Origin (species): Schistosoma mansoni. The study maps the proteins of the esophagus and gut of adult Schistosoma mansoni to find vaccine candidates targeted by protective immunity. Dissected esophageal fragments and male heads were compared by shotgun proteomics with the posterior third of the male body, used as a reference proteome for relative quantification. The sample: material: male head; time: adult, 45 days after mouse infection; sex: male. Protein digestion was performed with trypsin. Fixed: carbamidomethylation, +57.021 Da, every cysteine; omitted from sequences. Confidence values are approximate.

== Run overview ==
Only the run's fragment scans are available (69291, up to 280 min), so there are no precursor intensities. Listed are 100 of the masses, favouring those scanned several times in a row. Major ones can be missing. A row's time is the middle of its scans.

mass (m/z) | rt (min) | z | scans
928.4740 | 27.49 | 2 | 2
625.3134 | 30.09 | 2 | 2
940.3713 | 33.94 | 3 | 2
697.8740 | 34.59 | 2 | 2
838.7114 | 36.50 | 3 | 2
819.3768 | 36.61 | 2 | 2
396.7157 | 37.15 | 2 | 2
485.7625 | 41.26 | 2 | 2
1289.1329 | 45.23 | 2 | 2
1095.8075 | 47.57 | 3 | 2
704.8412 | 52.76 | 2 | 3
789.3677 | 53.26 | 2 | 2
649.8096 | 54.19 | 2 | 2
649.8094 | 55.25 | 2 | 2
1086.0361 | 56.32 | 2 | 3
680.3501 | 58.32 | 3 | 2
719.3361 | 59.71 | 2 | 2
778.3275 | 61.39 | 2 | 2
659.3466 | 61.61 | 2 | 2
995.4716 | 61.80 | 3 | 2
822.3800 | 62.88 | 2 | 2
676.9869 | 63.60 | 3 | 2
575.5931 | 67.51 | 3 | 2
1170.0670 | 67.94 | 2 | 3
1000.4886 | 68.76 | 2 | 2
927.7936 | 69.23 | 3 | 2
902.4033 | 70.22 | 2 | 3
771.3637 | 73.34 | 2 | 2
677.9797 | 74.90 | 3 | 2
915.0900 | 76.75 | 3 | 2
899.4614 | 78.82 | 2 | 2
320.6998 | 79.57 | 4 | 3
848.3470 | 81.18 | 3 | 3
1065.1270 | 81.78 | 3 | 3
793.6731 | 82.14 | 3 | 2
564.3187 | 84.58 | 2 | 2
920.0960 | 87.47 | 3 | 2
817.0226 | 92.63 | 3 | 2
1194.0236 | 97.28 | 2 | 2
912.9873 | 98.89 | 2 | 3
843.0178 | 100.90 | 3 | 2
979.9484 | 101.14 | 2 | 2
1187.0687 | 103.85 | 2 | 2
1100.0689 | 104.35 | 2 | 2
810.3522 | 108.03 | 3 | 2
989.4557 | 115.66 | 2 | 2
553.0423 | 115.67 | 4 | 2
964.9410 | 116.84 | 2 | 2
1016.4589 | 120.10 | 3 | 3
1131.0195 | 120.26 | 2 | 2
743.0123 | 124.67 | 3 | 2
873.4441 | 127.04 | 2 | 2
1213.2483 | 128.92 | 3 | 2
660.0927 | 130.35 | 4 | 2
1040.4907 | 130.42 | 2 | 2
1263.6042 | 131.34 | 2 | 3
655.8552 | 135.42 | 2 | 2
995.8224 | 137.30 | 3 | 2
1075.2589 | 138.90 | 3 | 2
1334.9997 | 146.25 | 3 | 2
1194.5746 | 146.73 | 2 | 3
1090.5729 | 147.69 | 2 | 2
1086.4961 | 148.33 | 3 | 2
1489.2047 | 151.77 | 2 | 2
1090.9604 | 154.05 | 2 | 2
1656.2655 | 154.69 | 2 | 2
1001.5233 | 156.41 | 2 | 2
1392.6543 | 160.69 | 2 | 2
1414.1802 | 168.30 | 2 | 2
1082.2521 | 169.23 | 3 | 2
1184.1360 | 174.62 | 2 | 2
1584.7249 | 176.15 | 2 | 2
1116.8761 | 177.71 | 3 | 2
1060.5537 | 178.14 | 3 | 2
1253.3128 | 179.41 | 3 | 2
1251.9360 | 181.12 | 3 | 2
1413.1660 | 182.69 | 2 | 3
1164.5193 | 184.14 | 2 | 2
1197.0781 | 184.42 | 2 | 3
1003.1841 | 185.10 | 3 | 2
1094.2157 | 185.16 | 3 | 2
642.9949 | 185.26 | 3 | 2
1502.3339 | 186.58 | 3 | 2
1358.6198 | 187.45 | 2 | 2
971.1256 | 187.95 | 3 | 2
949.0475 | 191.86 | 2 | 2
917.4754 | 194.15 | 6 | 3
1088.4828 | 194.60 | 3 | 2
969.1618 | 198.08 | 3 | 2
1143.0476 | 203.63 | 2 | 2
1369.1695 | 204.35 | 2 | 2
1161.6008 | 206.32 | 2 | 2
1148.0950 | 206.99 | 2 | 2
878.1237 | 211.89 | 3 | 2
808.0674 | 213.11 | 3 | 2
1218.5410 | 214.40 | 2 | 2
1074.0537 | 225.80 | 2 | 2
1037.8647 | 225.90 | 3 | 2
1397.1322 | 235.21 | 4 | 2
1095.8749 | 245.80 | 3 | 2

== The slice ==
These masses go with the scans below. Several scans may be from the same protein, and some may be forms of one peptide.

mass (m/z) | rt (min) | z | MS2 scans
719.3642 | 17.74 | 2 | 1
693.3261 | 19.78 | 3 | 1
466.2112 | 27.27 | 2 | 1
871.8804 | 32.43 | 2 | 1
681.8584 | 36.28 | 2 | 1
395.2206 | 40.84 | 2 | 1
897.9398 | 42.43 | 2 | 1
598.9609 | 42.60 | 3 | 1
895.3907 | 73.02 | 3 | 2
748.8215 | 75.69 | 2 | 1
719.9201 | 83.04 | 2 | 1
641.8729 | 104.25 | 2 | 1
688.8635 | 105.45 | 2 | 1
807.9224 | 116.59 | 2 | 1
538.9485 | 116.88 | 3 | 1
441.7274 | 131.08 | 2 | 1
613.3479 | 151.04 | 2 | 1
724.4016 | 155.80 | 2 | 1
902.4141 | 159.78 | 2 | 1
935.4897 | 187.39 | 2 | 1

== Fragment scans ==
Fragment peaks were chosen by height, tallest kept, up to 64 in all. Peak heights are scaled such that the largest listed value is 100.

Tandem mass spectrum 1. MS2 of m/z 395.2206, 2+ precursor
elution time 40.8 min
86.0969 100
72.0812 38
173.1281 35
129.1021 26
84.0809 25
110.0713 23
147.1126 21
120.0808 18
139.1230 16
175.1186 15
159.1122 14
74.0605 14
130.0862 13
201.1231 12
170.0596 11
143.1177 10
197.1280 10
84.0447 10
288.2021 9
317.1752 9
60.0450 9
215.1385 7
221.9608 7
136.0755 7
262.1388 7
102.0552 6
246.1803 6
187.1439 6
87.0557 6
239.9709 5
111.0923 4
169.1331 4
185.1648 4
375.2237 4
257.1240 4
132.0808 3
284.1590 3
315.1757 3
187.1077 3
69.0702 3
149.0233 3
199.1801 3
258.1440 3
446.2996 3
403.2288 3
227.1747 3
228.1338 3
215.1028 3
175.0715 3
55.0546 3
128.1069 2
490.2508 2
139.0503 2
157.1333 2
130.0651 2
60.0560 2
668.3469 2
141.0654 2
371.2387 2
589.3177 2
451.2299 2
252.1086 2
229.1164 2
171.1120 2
Fragment assignments:
- y1 +K, 147.1126
- y2 +D, 262.1388
- y3 +L, 375.2237
- y4 +D, 490.2508
- y5 +V, 589.3177
- b2 +SI, 201.1231
- y1-H2O, 129.1021
- y1-NH3, 130.0862
- a1, 60.0450
- a2, 173.1281
- internal-VD-CO, 187.1077
- internal-VD, 215.1028
- internal-DL, 229.1164
- imm V, 72.0812
- imm K-NH3, 84.0809
- imm L/I, 86.0969
Peptide: SIVDLDK
How sure: 0.98

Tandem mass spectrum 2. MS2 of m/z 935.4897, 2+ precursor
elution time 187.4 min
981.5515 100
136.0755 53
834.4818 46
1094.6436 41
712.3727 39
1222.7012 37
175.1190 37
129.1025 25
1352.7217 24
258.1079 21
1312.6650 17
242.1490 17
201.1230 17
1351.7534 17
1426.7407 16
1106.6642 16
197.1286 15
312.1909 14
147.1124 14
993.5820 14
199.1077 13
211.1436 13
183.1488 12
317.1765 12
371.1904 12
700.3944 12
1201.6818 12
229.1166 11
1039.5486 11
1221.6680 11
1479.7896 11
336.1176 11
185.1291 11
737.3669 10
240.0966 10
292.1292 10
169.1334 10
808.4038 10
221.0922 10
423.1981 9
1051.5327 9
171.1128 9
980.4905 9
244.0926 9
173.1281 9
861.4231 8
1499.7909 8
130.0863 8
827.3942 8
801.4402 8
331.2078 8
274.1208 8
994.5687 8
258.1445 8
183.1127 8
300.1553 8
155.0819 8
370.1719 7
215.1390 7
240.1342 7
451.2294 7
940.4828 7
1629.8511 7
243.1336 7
Fragment assignments:
- y1 +R, 175.1190
- y9, 993.5820
- y10 +L, 1106.6642
- y11 +D, 1221.6680
- y12 +M, 1352.7217
- y13 +F, 1499.7909
- b2 +IQ, 242.1490
- b3 +E, 371.1904
- imm Y, 136.0755
Peptide: IQEFMDLYTSALIIGR
How sure: 0.90

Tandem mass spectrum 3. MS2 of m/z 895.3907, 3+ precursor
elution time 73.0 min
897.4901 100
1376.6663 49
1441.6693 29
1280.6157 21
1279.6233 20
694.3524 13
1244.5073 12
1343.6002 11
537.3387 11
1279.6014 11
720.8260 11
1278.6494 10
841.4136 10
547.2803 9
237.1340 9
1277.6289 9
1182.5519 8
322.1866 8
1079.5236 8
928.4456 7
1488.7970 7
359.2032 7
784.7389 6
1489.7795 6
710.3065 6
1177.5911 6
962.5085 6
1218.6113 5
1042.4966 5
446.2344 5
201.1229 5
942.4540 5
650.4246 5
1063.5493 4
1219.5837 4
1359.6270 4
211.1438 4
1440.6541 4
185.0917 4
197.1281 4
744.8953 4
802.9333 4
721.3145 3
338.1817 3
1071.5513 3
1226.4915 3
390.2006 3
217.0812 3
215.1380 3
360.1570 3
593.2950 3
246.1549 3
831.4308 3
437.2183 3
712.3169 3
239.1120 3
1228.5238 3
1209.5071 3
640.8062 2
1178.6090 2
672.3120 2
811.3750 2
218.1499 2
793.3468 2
Fragment assignments:
- y3 +PSR, 359.2032
- y4 +S, 446.2344
- y5 +T, 547.2803
- y6 +F, 694.3524
- y7 +F, 841.4136
- y8 +S, 928.4456
- y9 +N, 1042.4966
- y12 +PGM[Oxidation], 1343.6002
- y12^2+, 672.3120
- y13 +P, 1440.6541
- y13^2+, 720.8260
- b2 +VH, 237.1340
- b3 +T, 338.1817
- b12, 1244.5073
- y11-CH4SO, 1182.5519
- y11-H2O, 1228.5238
- y12-CH4SO, 1279.6014
- y13-NH3^2+, 712.3169
- b7-H2O, 710.3065
- b12-H2O, 1226.4915
Peptide: VHTDSSTTEGNDPPGM[Oxidation]NSFFTSPSR
How sure: 0.90

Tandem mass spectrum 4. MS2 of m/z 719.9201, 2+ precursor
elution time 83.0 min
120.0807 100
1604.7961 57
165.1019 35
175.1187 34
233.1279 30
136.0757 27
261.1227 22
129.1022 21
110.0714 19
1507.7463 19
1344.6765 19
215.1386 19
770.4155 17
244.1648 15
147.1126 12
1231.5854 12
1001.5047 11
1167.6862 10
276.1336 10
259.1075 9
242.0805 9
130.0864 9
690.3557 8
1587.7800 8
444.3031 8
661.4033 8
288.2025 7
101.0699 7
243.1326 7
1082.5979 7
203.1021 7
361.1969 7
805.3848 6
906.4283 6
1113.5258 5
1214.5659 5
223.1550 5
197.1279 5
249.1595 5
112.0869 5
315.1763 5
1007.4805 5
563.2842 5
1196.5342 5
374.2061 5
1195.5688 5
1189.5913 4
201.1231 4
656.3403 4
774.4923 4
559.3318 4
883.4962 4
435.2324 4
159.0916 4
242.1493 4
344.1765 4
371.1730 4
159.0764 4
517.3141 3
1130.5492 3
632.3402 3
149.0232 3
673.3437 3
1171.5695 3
Fragment assignments:
- y1 +K, 147.1126
- y2 +P, 244.1648
- b7, 770.4155
- b8 +L, 883.4962
- b10 +QA, 1082.5979
- y1-H2O, 129.1022
- y1-NH3, 130.0864
- imm Q, 101.0699
- imm R-NH3, 112.0869
Peptide: RTQGLVDLQALPK
How sure: 0.90
Probable co-eluting peptide: IESTTTDLSEWR [z=2] - y1 175.1187, b2 243.1326, y2 361.1969, y5 690.3557, y6 805.3848, y7 906.4283, y8 1007.4805

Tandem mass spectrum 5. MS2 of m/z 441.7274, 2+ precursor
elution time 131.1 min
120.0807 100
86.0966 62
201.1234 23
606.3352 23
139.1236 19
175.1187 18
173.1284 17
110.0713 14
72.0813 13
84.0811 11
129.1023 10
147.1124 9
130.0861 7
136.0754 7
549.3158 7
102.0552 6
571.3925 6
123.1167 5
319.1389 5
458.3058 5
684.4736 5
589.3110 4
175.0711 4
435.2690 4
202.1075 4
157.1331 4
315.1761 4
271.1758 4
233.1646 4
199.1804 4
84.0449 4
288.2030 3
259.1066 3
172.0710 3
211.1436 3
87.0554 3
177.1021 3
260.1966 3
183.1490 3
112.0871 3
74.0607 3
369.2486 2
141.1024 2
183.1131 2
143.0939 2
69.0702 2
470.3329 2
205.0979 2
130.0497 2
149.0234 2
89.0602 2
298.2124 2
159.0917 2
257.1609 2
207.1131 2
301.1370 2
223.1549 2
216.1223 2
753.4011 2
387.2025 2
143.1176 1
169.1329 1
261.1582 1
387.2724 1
Fragment assignments:
- y1 +R, 175.1187
- y2 +L, 288.2030
- y3 +F, 435.2690
- y4 +N, 549.3158
- y5 +G, 606.3352
- y6 +F, 753.4011
- b1 +[Acetyl]-S, 130.0497
- y2-NH3, 271.1758
- y5-NH3, 589.3110
- b2-H2O, 259.1066
- a1, 102.0552
- internal-GN, 172.0710
- internal-FG-CO, 177.1021
- internal-FG, 205.0979
- internal-FL-CO, 233.1646
- internal-FL, 261.1582
- internal-FGN, 319.1389
- imm L/I, 86.0966
- imm N, 87.0554
- imm R-NH3, 112.0871
- imm F, 120.0807
Peptide: [Acetyl]-SFGNFLR
How sure: 0.99

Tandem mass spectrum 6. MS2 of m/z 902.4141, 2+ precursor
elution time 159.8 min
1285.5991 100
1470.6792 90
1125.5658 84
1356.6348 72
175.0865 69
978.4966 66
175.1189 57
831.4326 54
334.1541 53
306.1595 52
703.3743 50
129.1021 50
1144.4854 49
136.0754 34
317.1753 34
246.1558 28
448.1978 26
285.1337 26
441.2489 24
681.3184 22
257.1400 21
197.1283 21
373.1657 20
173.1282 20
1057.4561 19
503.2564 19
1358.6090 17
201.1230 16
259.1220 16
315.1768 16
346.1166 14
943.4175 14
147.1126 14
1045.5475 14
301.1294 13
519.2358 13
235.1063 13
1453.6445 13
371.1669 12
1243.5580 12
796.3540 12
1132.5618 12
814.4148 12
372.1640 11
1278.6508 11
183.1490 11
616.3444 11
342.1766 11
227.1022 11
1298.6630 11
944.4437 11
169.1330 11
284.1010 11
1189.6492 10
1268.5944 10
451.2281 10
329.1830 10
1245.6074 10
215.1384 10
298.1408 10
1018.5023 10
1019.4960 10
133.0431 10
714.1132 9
Fragment assignments:
- y1 +R, 175.1189
- y2 +A, 246.1558
- y4 +QE, 503.2564
- y5 +L, 616.3444
- y6 +S, 703.3743
- y7 +Q, 831.4326
- y8 +F, 978.4966
- y9 +F, 1125.5658
- y10 +C, 1285.5991
- y11 +A, 1356.6348
- y12 +N, 1470.6792
- b2 +FW, 334.1541
- b3 +N, 448.1978
- b4 +A, 519.2358
- y12-NH3, 1453.6445
- a2, 306.1595
- internal-SL-CO, 173.1282
- internal-SL, 201.1230
- internal-WN, 301.1294
- internal-QSL, 329.1830
- internal-NAC, 346.1166
- internal-WNA, 372.1640
- imm C(cam), 133.0431
Peptide: FWNACFFQSLQEAR
How sure: 0.99

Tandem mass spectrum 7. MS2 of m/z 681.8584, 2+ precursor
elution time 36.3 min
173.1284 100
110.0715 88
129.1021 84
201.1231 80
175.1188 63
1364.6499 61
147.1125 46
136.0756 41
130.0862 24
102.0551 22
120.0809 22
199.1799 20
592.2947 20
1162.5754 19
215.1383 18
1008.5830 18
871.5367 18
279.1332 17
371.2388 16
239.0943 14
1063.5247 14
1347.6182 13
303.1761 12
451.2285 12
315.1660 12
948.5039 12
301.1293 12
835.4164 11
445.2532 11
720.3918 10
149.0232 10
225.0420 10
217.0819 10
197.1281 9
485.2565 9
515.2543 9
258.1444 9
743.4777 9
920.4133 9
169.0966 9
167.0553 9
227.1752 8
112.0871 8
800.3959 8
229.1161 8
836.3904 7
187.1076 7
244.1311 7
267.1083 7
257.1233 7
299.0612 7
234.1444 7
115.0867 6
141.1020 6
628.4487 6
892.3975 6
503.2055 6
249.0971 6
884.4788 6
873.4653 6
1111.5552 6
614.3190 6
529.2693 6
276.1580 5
Against scan 1, the neutral mass is about 573.28 Da heavier. Shared peaks include scan 1's b2 and y1. Shifted by that mass: that scan's y2 to 835.4164 (y7 here), y3 to 948.5039 (y8 here), y4 to 1063.5247 (y9 here), y5 to 1162.5754 (y10 here).
Fragment assignments:
- y1 +K, 147.1125
- y2 +E, 276.1580
- y5 +SQT, 592.2947
- y6 +K, 720.3918
- y7 +D, 835.4164
- y8 +L, 948.5039
- y9 +D, 1063.5247
- y10 +V, 1162.5754
- b2 +SI, 201.1231
- y1-H2O, 129.1021
- y1-NH3, 130.0862
- y2-H2O, 258.1444
- b9-NH3^2+, 485.2565
- a2, 173.1284
- imm E, 102.0551
Peptide: SIVDLDKSQTEK
How sure: 0.99

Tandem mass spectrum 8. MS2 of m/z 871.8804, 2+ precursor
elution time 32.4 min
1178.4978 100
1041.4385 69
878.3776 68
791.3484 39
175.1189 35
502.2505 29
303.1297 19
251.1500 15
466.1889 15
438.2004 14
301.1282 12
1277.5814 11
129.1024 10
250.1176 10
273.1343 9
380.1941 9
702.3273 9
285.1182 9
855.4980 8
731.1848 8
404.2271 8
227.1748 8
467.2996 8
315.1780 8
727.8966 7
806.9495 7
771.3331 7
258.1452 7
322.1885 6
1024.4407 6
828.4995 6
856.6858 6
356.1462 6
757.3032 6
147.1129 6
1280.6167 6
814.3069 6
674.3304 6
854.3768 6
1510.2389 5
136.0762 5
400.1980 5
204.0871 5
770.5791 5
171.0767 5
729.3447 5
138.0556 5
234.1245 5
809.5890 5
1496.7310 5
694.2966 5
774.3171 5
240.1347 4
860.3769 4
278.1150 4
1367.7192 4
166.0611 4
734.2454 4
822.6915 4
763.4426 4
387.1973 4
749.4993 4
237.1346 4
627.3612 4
Fragment assignments:
- y1 +R, 175.1189
- y6, 694.2966
- y7 +P, 791.3484
- y8 +S, 878.3776
- y9 +Y, 1041.4385
- y10 +H, 1178.4978
- y11 +V, 1277.5814
- b3 +STN, 303.1297
- b4 +Y, 466.1889
- b6 +VH, 702.3273
- y7-NH3, 774.3171
- y8-H2O, 860.3769
- b2-H2O, 171.0767
- b3-H2O, 285.1182
- a4, 438.2004
- internal-VH, 237.1346
- internal-NY-CO, 250.1176
- internal-HY-CO, 273.1343
- internal-NY, 278.1150
- internal-HY, 301.1282
- internal-YVH, 400.1980
- imm Y, 136.0762
Peptide: STNYVHYSPSCGSQR
How sure: 0.99

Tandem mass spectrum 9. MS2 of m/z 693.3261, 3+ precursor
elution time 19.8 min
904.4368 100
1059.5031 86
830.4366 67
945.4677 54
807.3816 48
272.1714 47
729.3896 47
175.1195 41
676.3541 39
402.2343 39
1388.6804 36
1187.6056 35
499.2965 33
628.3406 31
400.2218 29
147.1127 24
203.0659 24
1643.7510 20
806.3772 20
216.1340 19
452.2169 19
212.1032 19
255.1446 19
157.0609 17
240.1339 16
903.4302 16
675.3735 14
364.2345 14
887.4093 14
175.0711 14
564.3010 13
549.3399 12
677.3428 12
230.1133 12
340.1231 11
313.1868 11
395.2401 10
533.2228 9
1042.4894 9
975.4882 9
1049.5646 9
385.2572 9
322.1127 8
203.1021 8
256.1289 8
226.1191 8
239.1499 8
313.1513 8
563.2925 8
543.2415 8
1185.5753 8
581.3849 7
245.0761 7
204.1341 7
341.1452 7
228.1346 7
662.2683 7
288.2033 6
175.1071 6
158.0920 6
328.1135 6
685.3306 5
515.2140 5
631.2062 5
Fragment assignments:
- y1 +R, 175.1195
- y2 +P, 272.1714
- y3 +I, 385.2572
- y4 +N, 499.2965
- y5 +E, 628.3406
- y6 +T, 729.3896
- y7 +T, 830.4366
- y8 +D, 945.4677
- y9 +N, 1059.5031
- y10 +K, 1187.6056
- b2 +SD, 203.0659
- b5 +SKD, 533.2228
- b6 +E, 662.2683
- y1-NH3, 158.0920
- y2-NH3, 255.1446
- y9-NH3, 1042.4894
- y14-NH3, 1643.7510
- b5-H2O, 515.2140
- a2, 175.0711
- internal-TT-CO, 175.1071
- internal-TT, 203.1021
- internal-TQ-H2O, 212.1032
- internal-SK, 216.1340
- internal-NI, 228.1346
- internal-TQ, 230.1133
- internal-DE, 245.0761
Peptide: SDSKDETQKNDTTENIPR
How sure: 0.99

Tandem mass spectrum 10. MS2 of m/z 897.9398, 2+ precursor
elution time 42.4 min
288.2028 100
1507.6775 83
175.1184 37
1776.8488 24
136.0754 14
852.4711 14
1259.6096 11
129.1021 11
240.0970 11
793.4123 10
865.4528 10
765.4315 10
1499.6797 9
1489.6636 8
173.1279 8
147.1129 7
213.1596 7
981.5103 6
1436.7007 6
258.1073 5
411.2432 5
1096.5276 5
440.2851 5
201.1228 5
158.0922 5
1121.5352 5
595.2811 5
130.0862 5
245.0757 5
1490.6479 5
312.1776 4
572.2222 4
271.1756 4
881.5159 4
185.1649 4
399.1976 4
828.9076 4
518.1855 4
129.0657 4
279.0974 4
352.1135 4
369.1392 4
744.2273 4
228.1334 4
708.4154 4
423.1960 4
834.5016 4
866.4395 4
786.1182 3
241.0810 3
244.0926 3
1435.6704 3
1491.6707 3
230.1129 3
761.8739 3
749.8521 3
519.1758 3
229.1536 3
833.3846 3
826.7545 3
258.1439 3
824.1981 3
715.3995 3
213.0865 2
Fragment assignments:
- y1 +R, 175.1184
- y2 +I, 288.2028
- b2 +EQ, 258.1073
- b5 +EAN, 572.2222
- b13, 1507.6775
- y1-NH3, 158.0922
- y2-NH3, 271.1756
- y7-NH3, 865.4528
- b2-H2O, 240.0970
- b2-NH3, 241.0810
- b3-H2O, 369.1392
- b13-H2O, 1489.6636
- b13-NH3, 1490.6479
- a2, 230.1129
- internal-NL, 228.1334
- internal-ED, 245.0757
- internal-NNPP, 423.1960
- internal-PPRED, 595.2811
Peptide: EQEANLNNPPREDIR
How sure: 0.90

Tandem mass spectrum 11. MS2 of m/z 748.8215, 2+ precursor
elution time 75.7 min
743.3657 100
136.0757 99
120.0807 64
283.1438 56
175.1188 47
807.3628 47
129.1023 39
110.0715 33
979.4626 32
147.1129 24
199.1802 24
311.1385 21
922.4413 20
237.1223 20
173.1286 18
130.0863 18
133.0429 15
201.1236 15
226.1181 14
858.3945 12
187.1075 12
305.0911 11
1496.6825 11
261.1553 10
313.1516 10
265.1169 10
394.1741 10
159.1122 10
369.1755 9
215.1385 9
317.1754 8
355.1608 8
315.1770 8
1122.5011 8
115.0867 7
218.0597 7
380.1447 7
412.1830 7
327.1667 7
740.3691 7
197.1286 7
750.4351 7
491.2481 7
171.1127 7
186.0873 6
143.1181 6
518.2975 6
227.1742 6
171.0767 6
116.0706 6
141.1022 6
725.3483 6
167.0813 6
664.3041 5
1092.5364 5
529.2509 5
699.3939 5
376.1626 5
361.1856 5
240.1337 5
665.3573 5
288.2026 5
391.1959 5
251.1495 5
Fragment assignments:
- y1 +R, 175.1188
- y7, 807.3628
- b2 +FY, 311.1385
- b3 +T, 412.1830
- y7-CH4SO, 743.3657
- y8-CH4SO, 858.3945
- y10-CH4SO, 1122.5011
- b3-H2O, 394.1741
- a2, 283.1438
- internal-TYD, 380.1447
- imm F, 120.0807
- imm Y, 136.0757
Peptide: FYTYDPSVSM[Oxidation]DR
How sure: 0.90

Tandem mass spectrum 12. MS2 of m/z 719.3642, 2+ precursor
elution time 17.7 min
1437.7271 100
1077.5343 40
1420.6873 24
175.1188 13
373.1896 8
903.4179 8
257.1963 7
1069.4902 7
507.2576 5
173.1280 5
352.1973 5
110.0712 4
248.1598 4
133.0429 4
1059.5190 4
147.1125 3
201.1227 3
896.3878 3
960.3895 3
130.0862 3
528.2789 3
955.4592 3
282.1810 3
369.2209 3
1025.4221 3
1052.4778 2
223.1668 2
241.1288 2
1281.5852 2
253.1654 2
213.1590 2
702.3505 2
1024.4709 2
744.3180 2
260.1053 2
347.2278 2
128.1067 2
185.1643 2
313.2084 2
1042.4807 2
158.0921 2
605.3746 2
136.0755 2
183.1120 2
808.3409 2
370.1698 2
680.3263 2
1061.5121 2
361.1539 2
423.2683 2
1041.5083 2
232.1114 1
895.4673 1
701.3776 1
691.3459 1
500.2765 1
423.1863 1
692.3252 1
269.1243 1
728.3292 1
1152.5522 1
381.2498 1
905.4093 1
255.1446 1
Fragment assignments:
- y1 +R, 175.1188
- y3 +PP, 369.2209
- y8, 895.4673
- y10 +QE, 1152.5522
- y11 +E, 1281.5852
- b6, 728.3292
- b8 +LN, 955.4592
- b9 +N, 1069.4902
- y1-NH3, 158.0921
- y2-NH3, 255.1446
- y3-NH3, 352.1973
- b2-NH3, 269.1243
- b9-NH3, 1052.4778
Peptide: REQEANLNNPPR
How sure: 0.90

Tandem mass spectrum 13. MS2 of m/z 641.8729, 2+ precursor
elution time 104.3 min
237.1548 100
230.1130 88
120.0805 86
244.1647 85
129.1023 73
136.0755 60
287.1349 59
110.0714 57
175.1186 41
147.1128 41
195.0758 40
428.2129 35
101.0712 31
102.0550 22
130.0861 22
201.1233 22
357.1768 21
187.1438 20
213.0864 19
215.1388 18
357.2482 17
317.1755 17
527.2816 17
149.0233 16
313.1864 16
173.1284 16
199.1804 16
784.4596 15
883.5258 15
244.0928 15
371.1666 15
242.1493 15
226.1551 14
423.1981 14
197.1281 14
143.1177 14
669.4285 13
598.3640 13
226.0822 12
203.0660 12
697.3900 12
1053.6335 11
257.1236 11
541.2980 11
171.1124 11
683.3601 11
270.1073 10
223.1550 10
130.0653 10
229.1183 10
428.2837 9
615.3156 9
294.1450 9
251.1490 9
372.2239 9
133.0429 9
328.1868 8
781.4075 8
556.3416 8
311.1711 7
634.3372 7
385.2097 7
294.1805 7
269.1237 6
Fragment assignments:
- y1 +K, 147.1128
- y2 +P, 244.1647
- y3 +L, 357.2482
- y4 +A, 428.2837
- y5 +Q, 556.3416
- y6 +L, 669.4285
- y7 +D, 784.4596
- y8 +V, 883.5258
- y10 +GL, 1053.6335
- b2 +TQ, 230.1130
- b3 +G, 287.1349
- y1-H2O, 129.1023
- y1-NH3, 130.0861
- y2-H2O, 226.1551
- b2-NH3, 213.0864
- b3-H2O, 269.1237
- b3-NH3, 270.1073
- internal-LQA, 313.1864
- internal-LVD, 328.1868
- internal-DLQ, 357.1768
- internal-GLVD, 385.2097
- internal-DLQA, 428.2129
- imm Q, 101.0712
Peptide: TQGLVDLQALPK
How sure: 0.99

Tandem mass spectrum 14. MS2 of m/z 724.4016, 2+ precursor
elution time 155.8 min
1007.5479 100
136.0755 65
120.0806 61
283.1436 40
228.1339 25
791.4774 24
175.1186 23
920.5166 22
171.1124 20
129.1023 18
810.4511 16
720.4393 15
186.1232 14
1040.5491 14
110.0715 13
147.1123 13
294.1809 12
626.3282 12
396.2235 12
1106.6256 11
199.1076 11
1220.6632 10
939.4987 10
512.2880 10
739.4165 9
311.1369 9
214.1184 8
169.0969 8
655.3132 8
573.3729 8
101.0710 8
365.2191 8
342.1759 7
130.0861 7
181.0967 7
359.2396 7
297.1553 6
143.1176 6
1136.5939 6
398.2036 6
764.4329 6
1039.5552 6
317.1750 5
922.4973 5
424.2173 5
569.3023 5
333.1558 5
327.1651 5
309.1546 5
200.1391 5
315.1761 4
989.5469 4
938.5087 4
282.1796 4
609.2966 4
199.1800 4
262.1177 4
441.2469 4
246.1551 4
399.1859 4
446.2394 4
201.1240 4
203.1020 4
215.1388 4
Fragment assignments:
- y1 +R, 175.1186
- y2 +A, 246.1551
- y3 +L, 359.2396
- y5 +TI, 573.3729
- y6 +F, 720.4393
- y7 +A, 791.4774
- y8 +E, 920.5166
- y9 +S, 1007.5479
- y10 +V, 1106.6256
- y11 +N, 1220.6632
- b3 +GGI, 228.1339
- b4 +N, 342.1759
- b5 +V, 441.2469
- y9-H2O, 989.5469
- b5-NH3, 424.2173
- a3, 200.1391
- internal-GI-CO, 143.1176
- internal-GI, 171.1124
- internal-NV-CO, 186.1232
- internal-NV, 214.1184
- internal-TI, 215.1388
- imm F, 120.0806
Peptide: GGINVSEAFTILAR
How sure: 0.99

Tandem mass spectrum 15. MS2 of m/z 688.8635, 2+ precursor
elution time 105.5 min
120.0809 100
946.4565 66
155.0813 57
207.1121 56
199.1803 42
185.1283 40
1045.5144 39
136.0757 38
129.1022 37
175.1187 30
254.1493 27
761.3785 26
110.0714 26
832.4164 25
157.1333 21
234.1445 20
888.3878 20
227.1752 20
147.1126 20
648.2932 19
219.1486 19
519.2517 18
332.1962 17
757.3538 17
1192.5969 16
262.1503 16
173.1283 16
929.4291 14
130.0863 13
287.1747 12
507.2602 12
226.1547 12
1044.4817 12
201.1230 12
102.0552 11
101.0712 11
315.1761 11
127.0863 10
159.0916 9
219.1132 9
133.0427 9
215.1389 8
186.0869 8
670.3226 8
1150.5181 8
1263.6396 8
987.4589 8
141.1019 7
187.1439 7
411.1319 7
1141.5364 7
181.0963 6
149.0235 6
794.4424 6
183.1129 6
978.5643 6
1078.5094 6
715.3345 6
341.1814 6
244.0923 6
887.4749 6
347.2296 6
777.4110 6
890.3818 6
Fragment assignments:
- y1 +R, 175.1187
- y2 +S, 262.1503
- y4 +QE, 519.2517
- y5 +E, 648.2932
- y6 +L, 761.3785
- y7 +A, 832.4164
- y8 +N, 946.4565
- y10 +FV, 1192.5969
- y11 +A, 1263.6396
- b2 +IA, 185.1283
- b3 +F, 332.1962
- y8-NH3, 929.4291
- a2, 157.1333
- imm Q, 101.0712
- imm E, 102.0552
- imm F, 120.0809
Peptide: IAFVNALEQESR
How sure: 0.99
Probable co-eluting peptide: SFPGVMSYCISK [z=2] - y1 147.1126, y2 234.1445, y3 347.2296, y4 507.2602, y5 670.3226, y6 757.3538, y8 987.4589, y9 1044.4817, y10 1141.5364

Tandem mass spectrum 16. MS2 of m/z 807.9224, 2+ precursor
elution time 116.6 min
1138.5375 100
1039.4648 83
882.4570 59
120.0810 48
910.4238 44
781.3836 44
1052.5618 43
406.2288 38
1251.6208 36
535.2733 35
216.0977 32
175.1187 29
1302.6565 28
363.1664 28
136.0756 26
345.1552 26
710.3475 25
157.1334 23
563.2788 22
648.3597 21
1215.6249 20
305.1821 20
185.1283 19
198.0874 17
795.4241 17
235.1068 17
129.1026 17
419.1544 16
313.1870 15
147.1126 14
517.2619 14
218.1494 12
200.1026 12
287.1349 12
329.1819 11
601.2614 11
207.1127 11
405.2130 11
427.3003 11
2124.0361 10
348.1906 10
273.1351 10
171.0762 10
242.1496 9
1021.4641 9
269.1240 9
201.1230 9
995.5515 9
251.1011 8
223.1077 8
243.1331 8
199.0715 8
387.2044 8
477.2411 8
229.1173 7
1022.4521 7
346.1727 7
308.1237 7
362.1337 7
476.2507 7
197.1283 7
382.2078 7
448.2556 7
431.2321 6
Fragment assignments:
- y1 +K, 147.1126
- y2 +A, 218.1494
- y3 +S, 305.1821
- y4 +T, 406.2288
- y5 +E, 535.2733
- y6 +I, 648.3597
- y7 +F, 795.4241
- y8 +S, 882.4570
- y10 +GI, 1052.5618
- y11 +Y, 1215.6249
- y12 +S, 1302.6565
- b2 +LA, 185.1283
- b3 +Q, 313.1870
- b5 +SY, 563.2788
- y1-H2O, 129.1026
- y2-NH3, 201.1230
- y5-H2O, 517.2619
- b4-H2O, 382.2078
- a2, 157.1334
- internal-AQS-H2O, 269.1240
- internal-AQS, 287.1349
- internal-SYG, 308.1237
- internal-ISF, 348.1906
- internal-GISF, 405.2130
- imm F, 120.0810
- imm Y, 136.0756
Peptide: LAQSYGISFIETSAK
How sure: 0.99
Probable co-eluting peptide: FSQIVEEAFGTTER [z=2] - y1 175.1187, b2 235.1068, b3 363.1664, b4 476.2507, y6 710.3475, y7 781.3836, y8 910.4238, y9 1039.4648, y10 1138.5375, y11 1251.6208

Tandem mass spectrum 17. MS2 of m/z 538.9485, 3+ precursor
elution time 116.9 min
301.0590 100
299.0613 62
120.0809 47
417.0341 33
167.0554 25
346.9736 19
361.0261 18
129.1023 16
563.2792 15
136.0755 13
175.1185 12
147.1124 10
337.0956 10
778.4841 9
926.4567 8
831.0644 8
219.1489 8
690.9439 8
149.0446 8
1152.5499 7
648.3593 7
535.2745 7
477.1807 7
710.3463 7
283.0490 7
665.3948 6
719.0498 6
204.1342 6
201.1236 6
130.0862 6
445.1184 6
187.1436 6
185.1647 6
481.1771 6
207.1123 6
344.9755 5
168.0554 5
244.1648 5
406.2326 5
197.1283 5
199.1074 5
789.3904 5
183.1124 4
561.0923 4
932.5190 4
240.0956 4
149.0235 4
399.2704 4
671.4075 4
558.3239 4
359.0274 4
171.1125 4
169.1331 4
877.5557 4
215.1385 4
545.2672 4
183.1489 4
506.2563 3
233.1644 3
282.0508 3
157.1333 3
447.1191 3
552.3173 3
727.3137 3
Same neutral mass as scan 16, in a different charge state and at about the same time. The peaks in common include that scan's b5, y1, y4, y5 and y6.
Fragment assignments:
- y1 +K, 147.1124
- y4 +TSA, 406.2326
- y5 +E, 535.2745
- y6 +I, 648.3593
- b5, 563.2792
- y1-H2O, 129.1023
- y1-NH3, 130.0862
- y2-NH3, 201.1236
- b5-H2O, 545.2672
- a2, 157.1333
- imm F, 120.0809
- imm Y, 136.0755
Peptide: LAQSYGISFIETSAK
How sure: 0.90

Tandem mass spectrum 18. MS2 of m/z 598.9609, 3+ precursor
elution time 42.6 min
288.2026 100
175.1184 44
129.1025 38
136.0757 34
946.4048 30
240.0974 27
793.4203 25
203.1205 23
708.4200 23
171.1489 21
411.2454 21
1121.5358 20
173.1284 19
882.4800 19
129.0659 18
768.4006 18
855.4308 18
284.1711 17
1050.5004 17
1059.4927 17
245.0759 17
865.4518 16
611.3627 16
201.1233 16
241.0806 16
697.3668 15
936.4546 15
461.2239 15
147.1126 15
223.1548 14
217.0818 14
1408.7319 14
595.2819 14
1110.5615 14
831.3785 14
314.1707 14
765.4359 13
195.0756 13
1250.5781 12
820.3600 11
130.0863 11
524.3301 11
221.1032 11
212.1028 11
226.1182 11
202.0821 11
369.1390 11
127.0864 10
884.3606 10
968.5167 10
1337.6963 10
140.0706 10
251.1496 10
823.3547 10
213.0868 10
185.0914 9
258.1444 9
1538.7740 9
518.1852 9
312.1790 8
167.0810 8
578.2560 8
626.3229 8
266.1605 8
Fragment assignments:
- y1 +R, 175.1184
- y2 +I, 288.2026
- y7, 882.4800
- y9 +NN, 1110.5615
- y11 +NL, 1337.6963
- y12 +A, 1408.7319
- y6-NH3, 768.4006
- y7-NH3, 865.4518
- b2-H2O, 240.0974
- b2-NH3, 241.0806
- b3-H2O, 369.1390
- internal-PPRED, 595.2819
Peptide: EQEANLNNPPREDIR
How sure: 0.90
Probable co-eluting peptide: MVLSAAGGIDHK [z=2] - y1 147.1126, y2 284.1711, y6 626.3229, y7 697.3668, y9 855.4308, y10 968.5167

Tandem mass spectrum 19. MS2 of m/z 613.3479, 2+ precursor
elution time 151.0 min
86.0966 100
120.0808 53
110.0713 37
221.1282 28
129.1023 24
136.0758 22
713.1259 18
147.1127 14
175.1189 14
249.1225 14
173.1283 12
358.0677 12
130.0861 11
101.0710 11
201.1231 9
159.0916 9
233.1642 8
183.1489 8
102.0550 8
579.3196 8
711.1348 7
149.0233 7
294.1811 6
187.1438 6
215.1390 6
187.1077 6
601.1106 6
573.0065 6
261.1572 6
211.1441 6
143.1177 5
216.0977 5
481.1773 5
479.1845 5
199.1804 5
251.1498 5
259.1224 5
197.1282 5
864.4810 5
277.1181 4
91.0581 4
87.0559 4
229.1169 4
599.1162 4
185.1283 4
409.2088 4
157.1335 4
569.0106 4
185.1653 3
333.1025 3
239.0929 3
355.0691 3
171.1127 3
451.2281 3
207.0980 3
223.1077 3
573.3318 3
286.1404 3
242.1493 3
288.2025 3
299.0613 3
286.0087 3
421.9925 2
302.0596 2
Fragment assignments:
- y1 +K, 147.1127
- y2 +F, 294.1811
- y3 +D, 409.2088
- y5 +GI, 579.3196
- y8 +ATI, 864.4810
- b2 +TF, 249.1225
- y1-H2O, 129.1023
- y1-NH3, 130.0861
- a2, 221.1282
- internal-GID, 286.1404
- imm L/I, 86.0966
- imm F, 120.0808
Peptide: TFIATIGIDFK
How sure: 0.99

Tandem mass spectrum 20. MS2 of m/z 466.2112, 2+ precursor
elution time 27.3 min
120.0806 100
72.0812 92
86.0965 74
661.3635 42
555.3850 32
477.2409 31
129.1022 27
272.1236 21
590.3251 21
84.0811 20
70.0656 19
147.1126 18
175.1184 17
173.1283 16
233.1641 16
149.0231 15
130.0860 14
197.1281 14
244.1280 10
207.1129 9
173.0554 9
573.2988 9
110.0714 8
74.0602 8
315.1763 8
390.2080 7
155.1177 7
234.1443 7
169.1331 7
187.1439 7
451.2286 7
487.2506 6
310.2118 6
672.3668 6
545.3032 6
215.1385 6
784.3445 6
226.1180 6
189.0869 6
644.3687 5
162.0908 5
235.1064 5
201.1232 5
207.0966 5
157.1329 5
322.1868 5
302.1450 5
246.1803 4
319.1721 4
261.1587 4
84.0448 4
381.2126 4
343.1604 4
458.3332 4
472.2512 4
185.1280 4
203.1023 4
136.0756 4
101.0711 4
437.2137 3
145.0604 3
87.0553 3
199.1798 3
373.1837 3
Fragment assignments:
- y1 +K, 147.1126
- y2 +S, 234.1443
- y3 +F, 381.2126
- y7, 784.3445
- b2 +FS, 235.1064
- y1-H2O, 129.1022
- y1-NH3, 130.0860
- a2, 207.1129
- imm K-NH3, 84.0811
- imm N, 87.0553
- imm F, 120.0806
Peptide: FSDNSFSK
How sure: 0.99
Probable co-eluting peptide: DGVALSAGSR [z=2] - b2 173.0554, y1 175.1184, b3 272.1236, y3 319.1721, b4 343.1604, y4 390.2080, y5 477.2409, y6 590.3251, y7 661.3635

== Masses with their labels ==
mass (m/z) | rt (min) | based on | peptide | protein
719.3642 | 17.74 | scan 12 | REQEANLNNPPR | Ras-related protein Rab-13 (G4LXZ3)
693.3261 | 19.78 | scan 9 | SDSKDETQKNDTTENIPR | SBF2 domain-containing protein (A0A3Q0KMZ7)
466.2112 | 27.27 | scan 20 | FSDNSFSK | Ras-related protein Rab-13 (G4LXZ3)
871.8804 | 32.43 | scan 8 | STNYVHYSPSCGSQR | SBF2 domain-containing protein (A0A3Q0KMZ7)
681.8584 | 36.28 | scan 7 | SIVDLDKSQTEK | SBF2 domain-containing protein (A0A3Q0KMZ7)
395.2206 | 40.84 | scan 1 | SIVDLDK | SBF2 domain-containing protein (A0A3Q0KMZ7)
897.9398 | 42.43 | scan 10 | EQEANLNNPPREDIR | Ras-related protein Rab-13 (G4LXZ3)
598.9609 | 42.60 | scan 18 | EQEANLNNPPREDIR | Ras-related protein Rab-13 (G4LXZ3)
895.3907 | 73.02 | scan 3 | VHTDSSTTEGNDPPGM[Oxidation]NSFFTSPSR | SBF2 domain-containing protein (A0A3Q0KMZ7)
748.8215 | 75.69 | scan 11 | FYTYDPSVSM[Oxidation]DR | SBF2 domain-containing protein (A0A3Q0KMZ7)
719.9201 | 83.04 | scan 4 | RTQGLVDLQALPK | SBF2 domain-containing protein (A0A3Q0KMZ7)
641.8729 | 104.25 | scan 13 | TQGLVDLQALPK | SBF2 domain-containing protein (A0A3Q0KMZ7)
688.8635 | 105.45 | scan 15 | IAFVNALEQESR | SBF2 domain-containing protein (A0A3Q0KMZ7)
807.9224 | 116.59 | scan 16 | LAQSYGISFIETSAK | Ras-related protein Rab-13 (G4LXZ3)
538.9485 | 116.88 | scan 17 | LAQSYGISFIETSAK | Ras-related protein Rab-13 (G4LXZ3)
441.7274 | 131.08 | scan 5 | [Acetyl]-SFGNFLR | SBF2 domain-containing protein (A0A3Q0KMZ7)
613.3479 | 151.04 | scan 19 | TFIATIGIDFK | Ras-related protein Rab-13 (G4LXZ3)
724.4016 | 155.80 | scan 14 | GGINVSEAFTILAR | Ras-related protein Rab-13 (G4LXZ3)
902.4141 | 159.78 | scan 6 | FWNACFFQSLQEAR | SBF2 domain-containing protein (A0A3Q0KMZ7)
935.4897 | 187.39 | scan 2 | IQEFMDLYTSALIIGR | SBF2 domain-containing protein (A0A3Q0KMZ7)

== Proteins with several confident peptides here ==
- Scans 1, 2, 3, 4, 5, 6, 7, 8, 9, 11, 13 and 15: 12 peptides of SBF2 domain-containing protein (A0A3Q0KMZ7). These scans cover residues 2-8, 17-41, 90-107, 132-158, 321-336, 358-382, 413-424 and 442-455 of its 523 residues.
- Scans 10, 12, 14, 16, 17, 18, 19 and 20: 6 peptides of Ras-related protein Rab-13 (G4LXZ3). These scans cover residues 34-52, 145-173 and 179-194 of its 211 residues.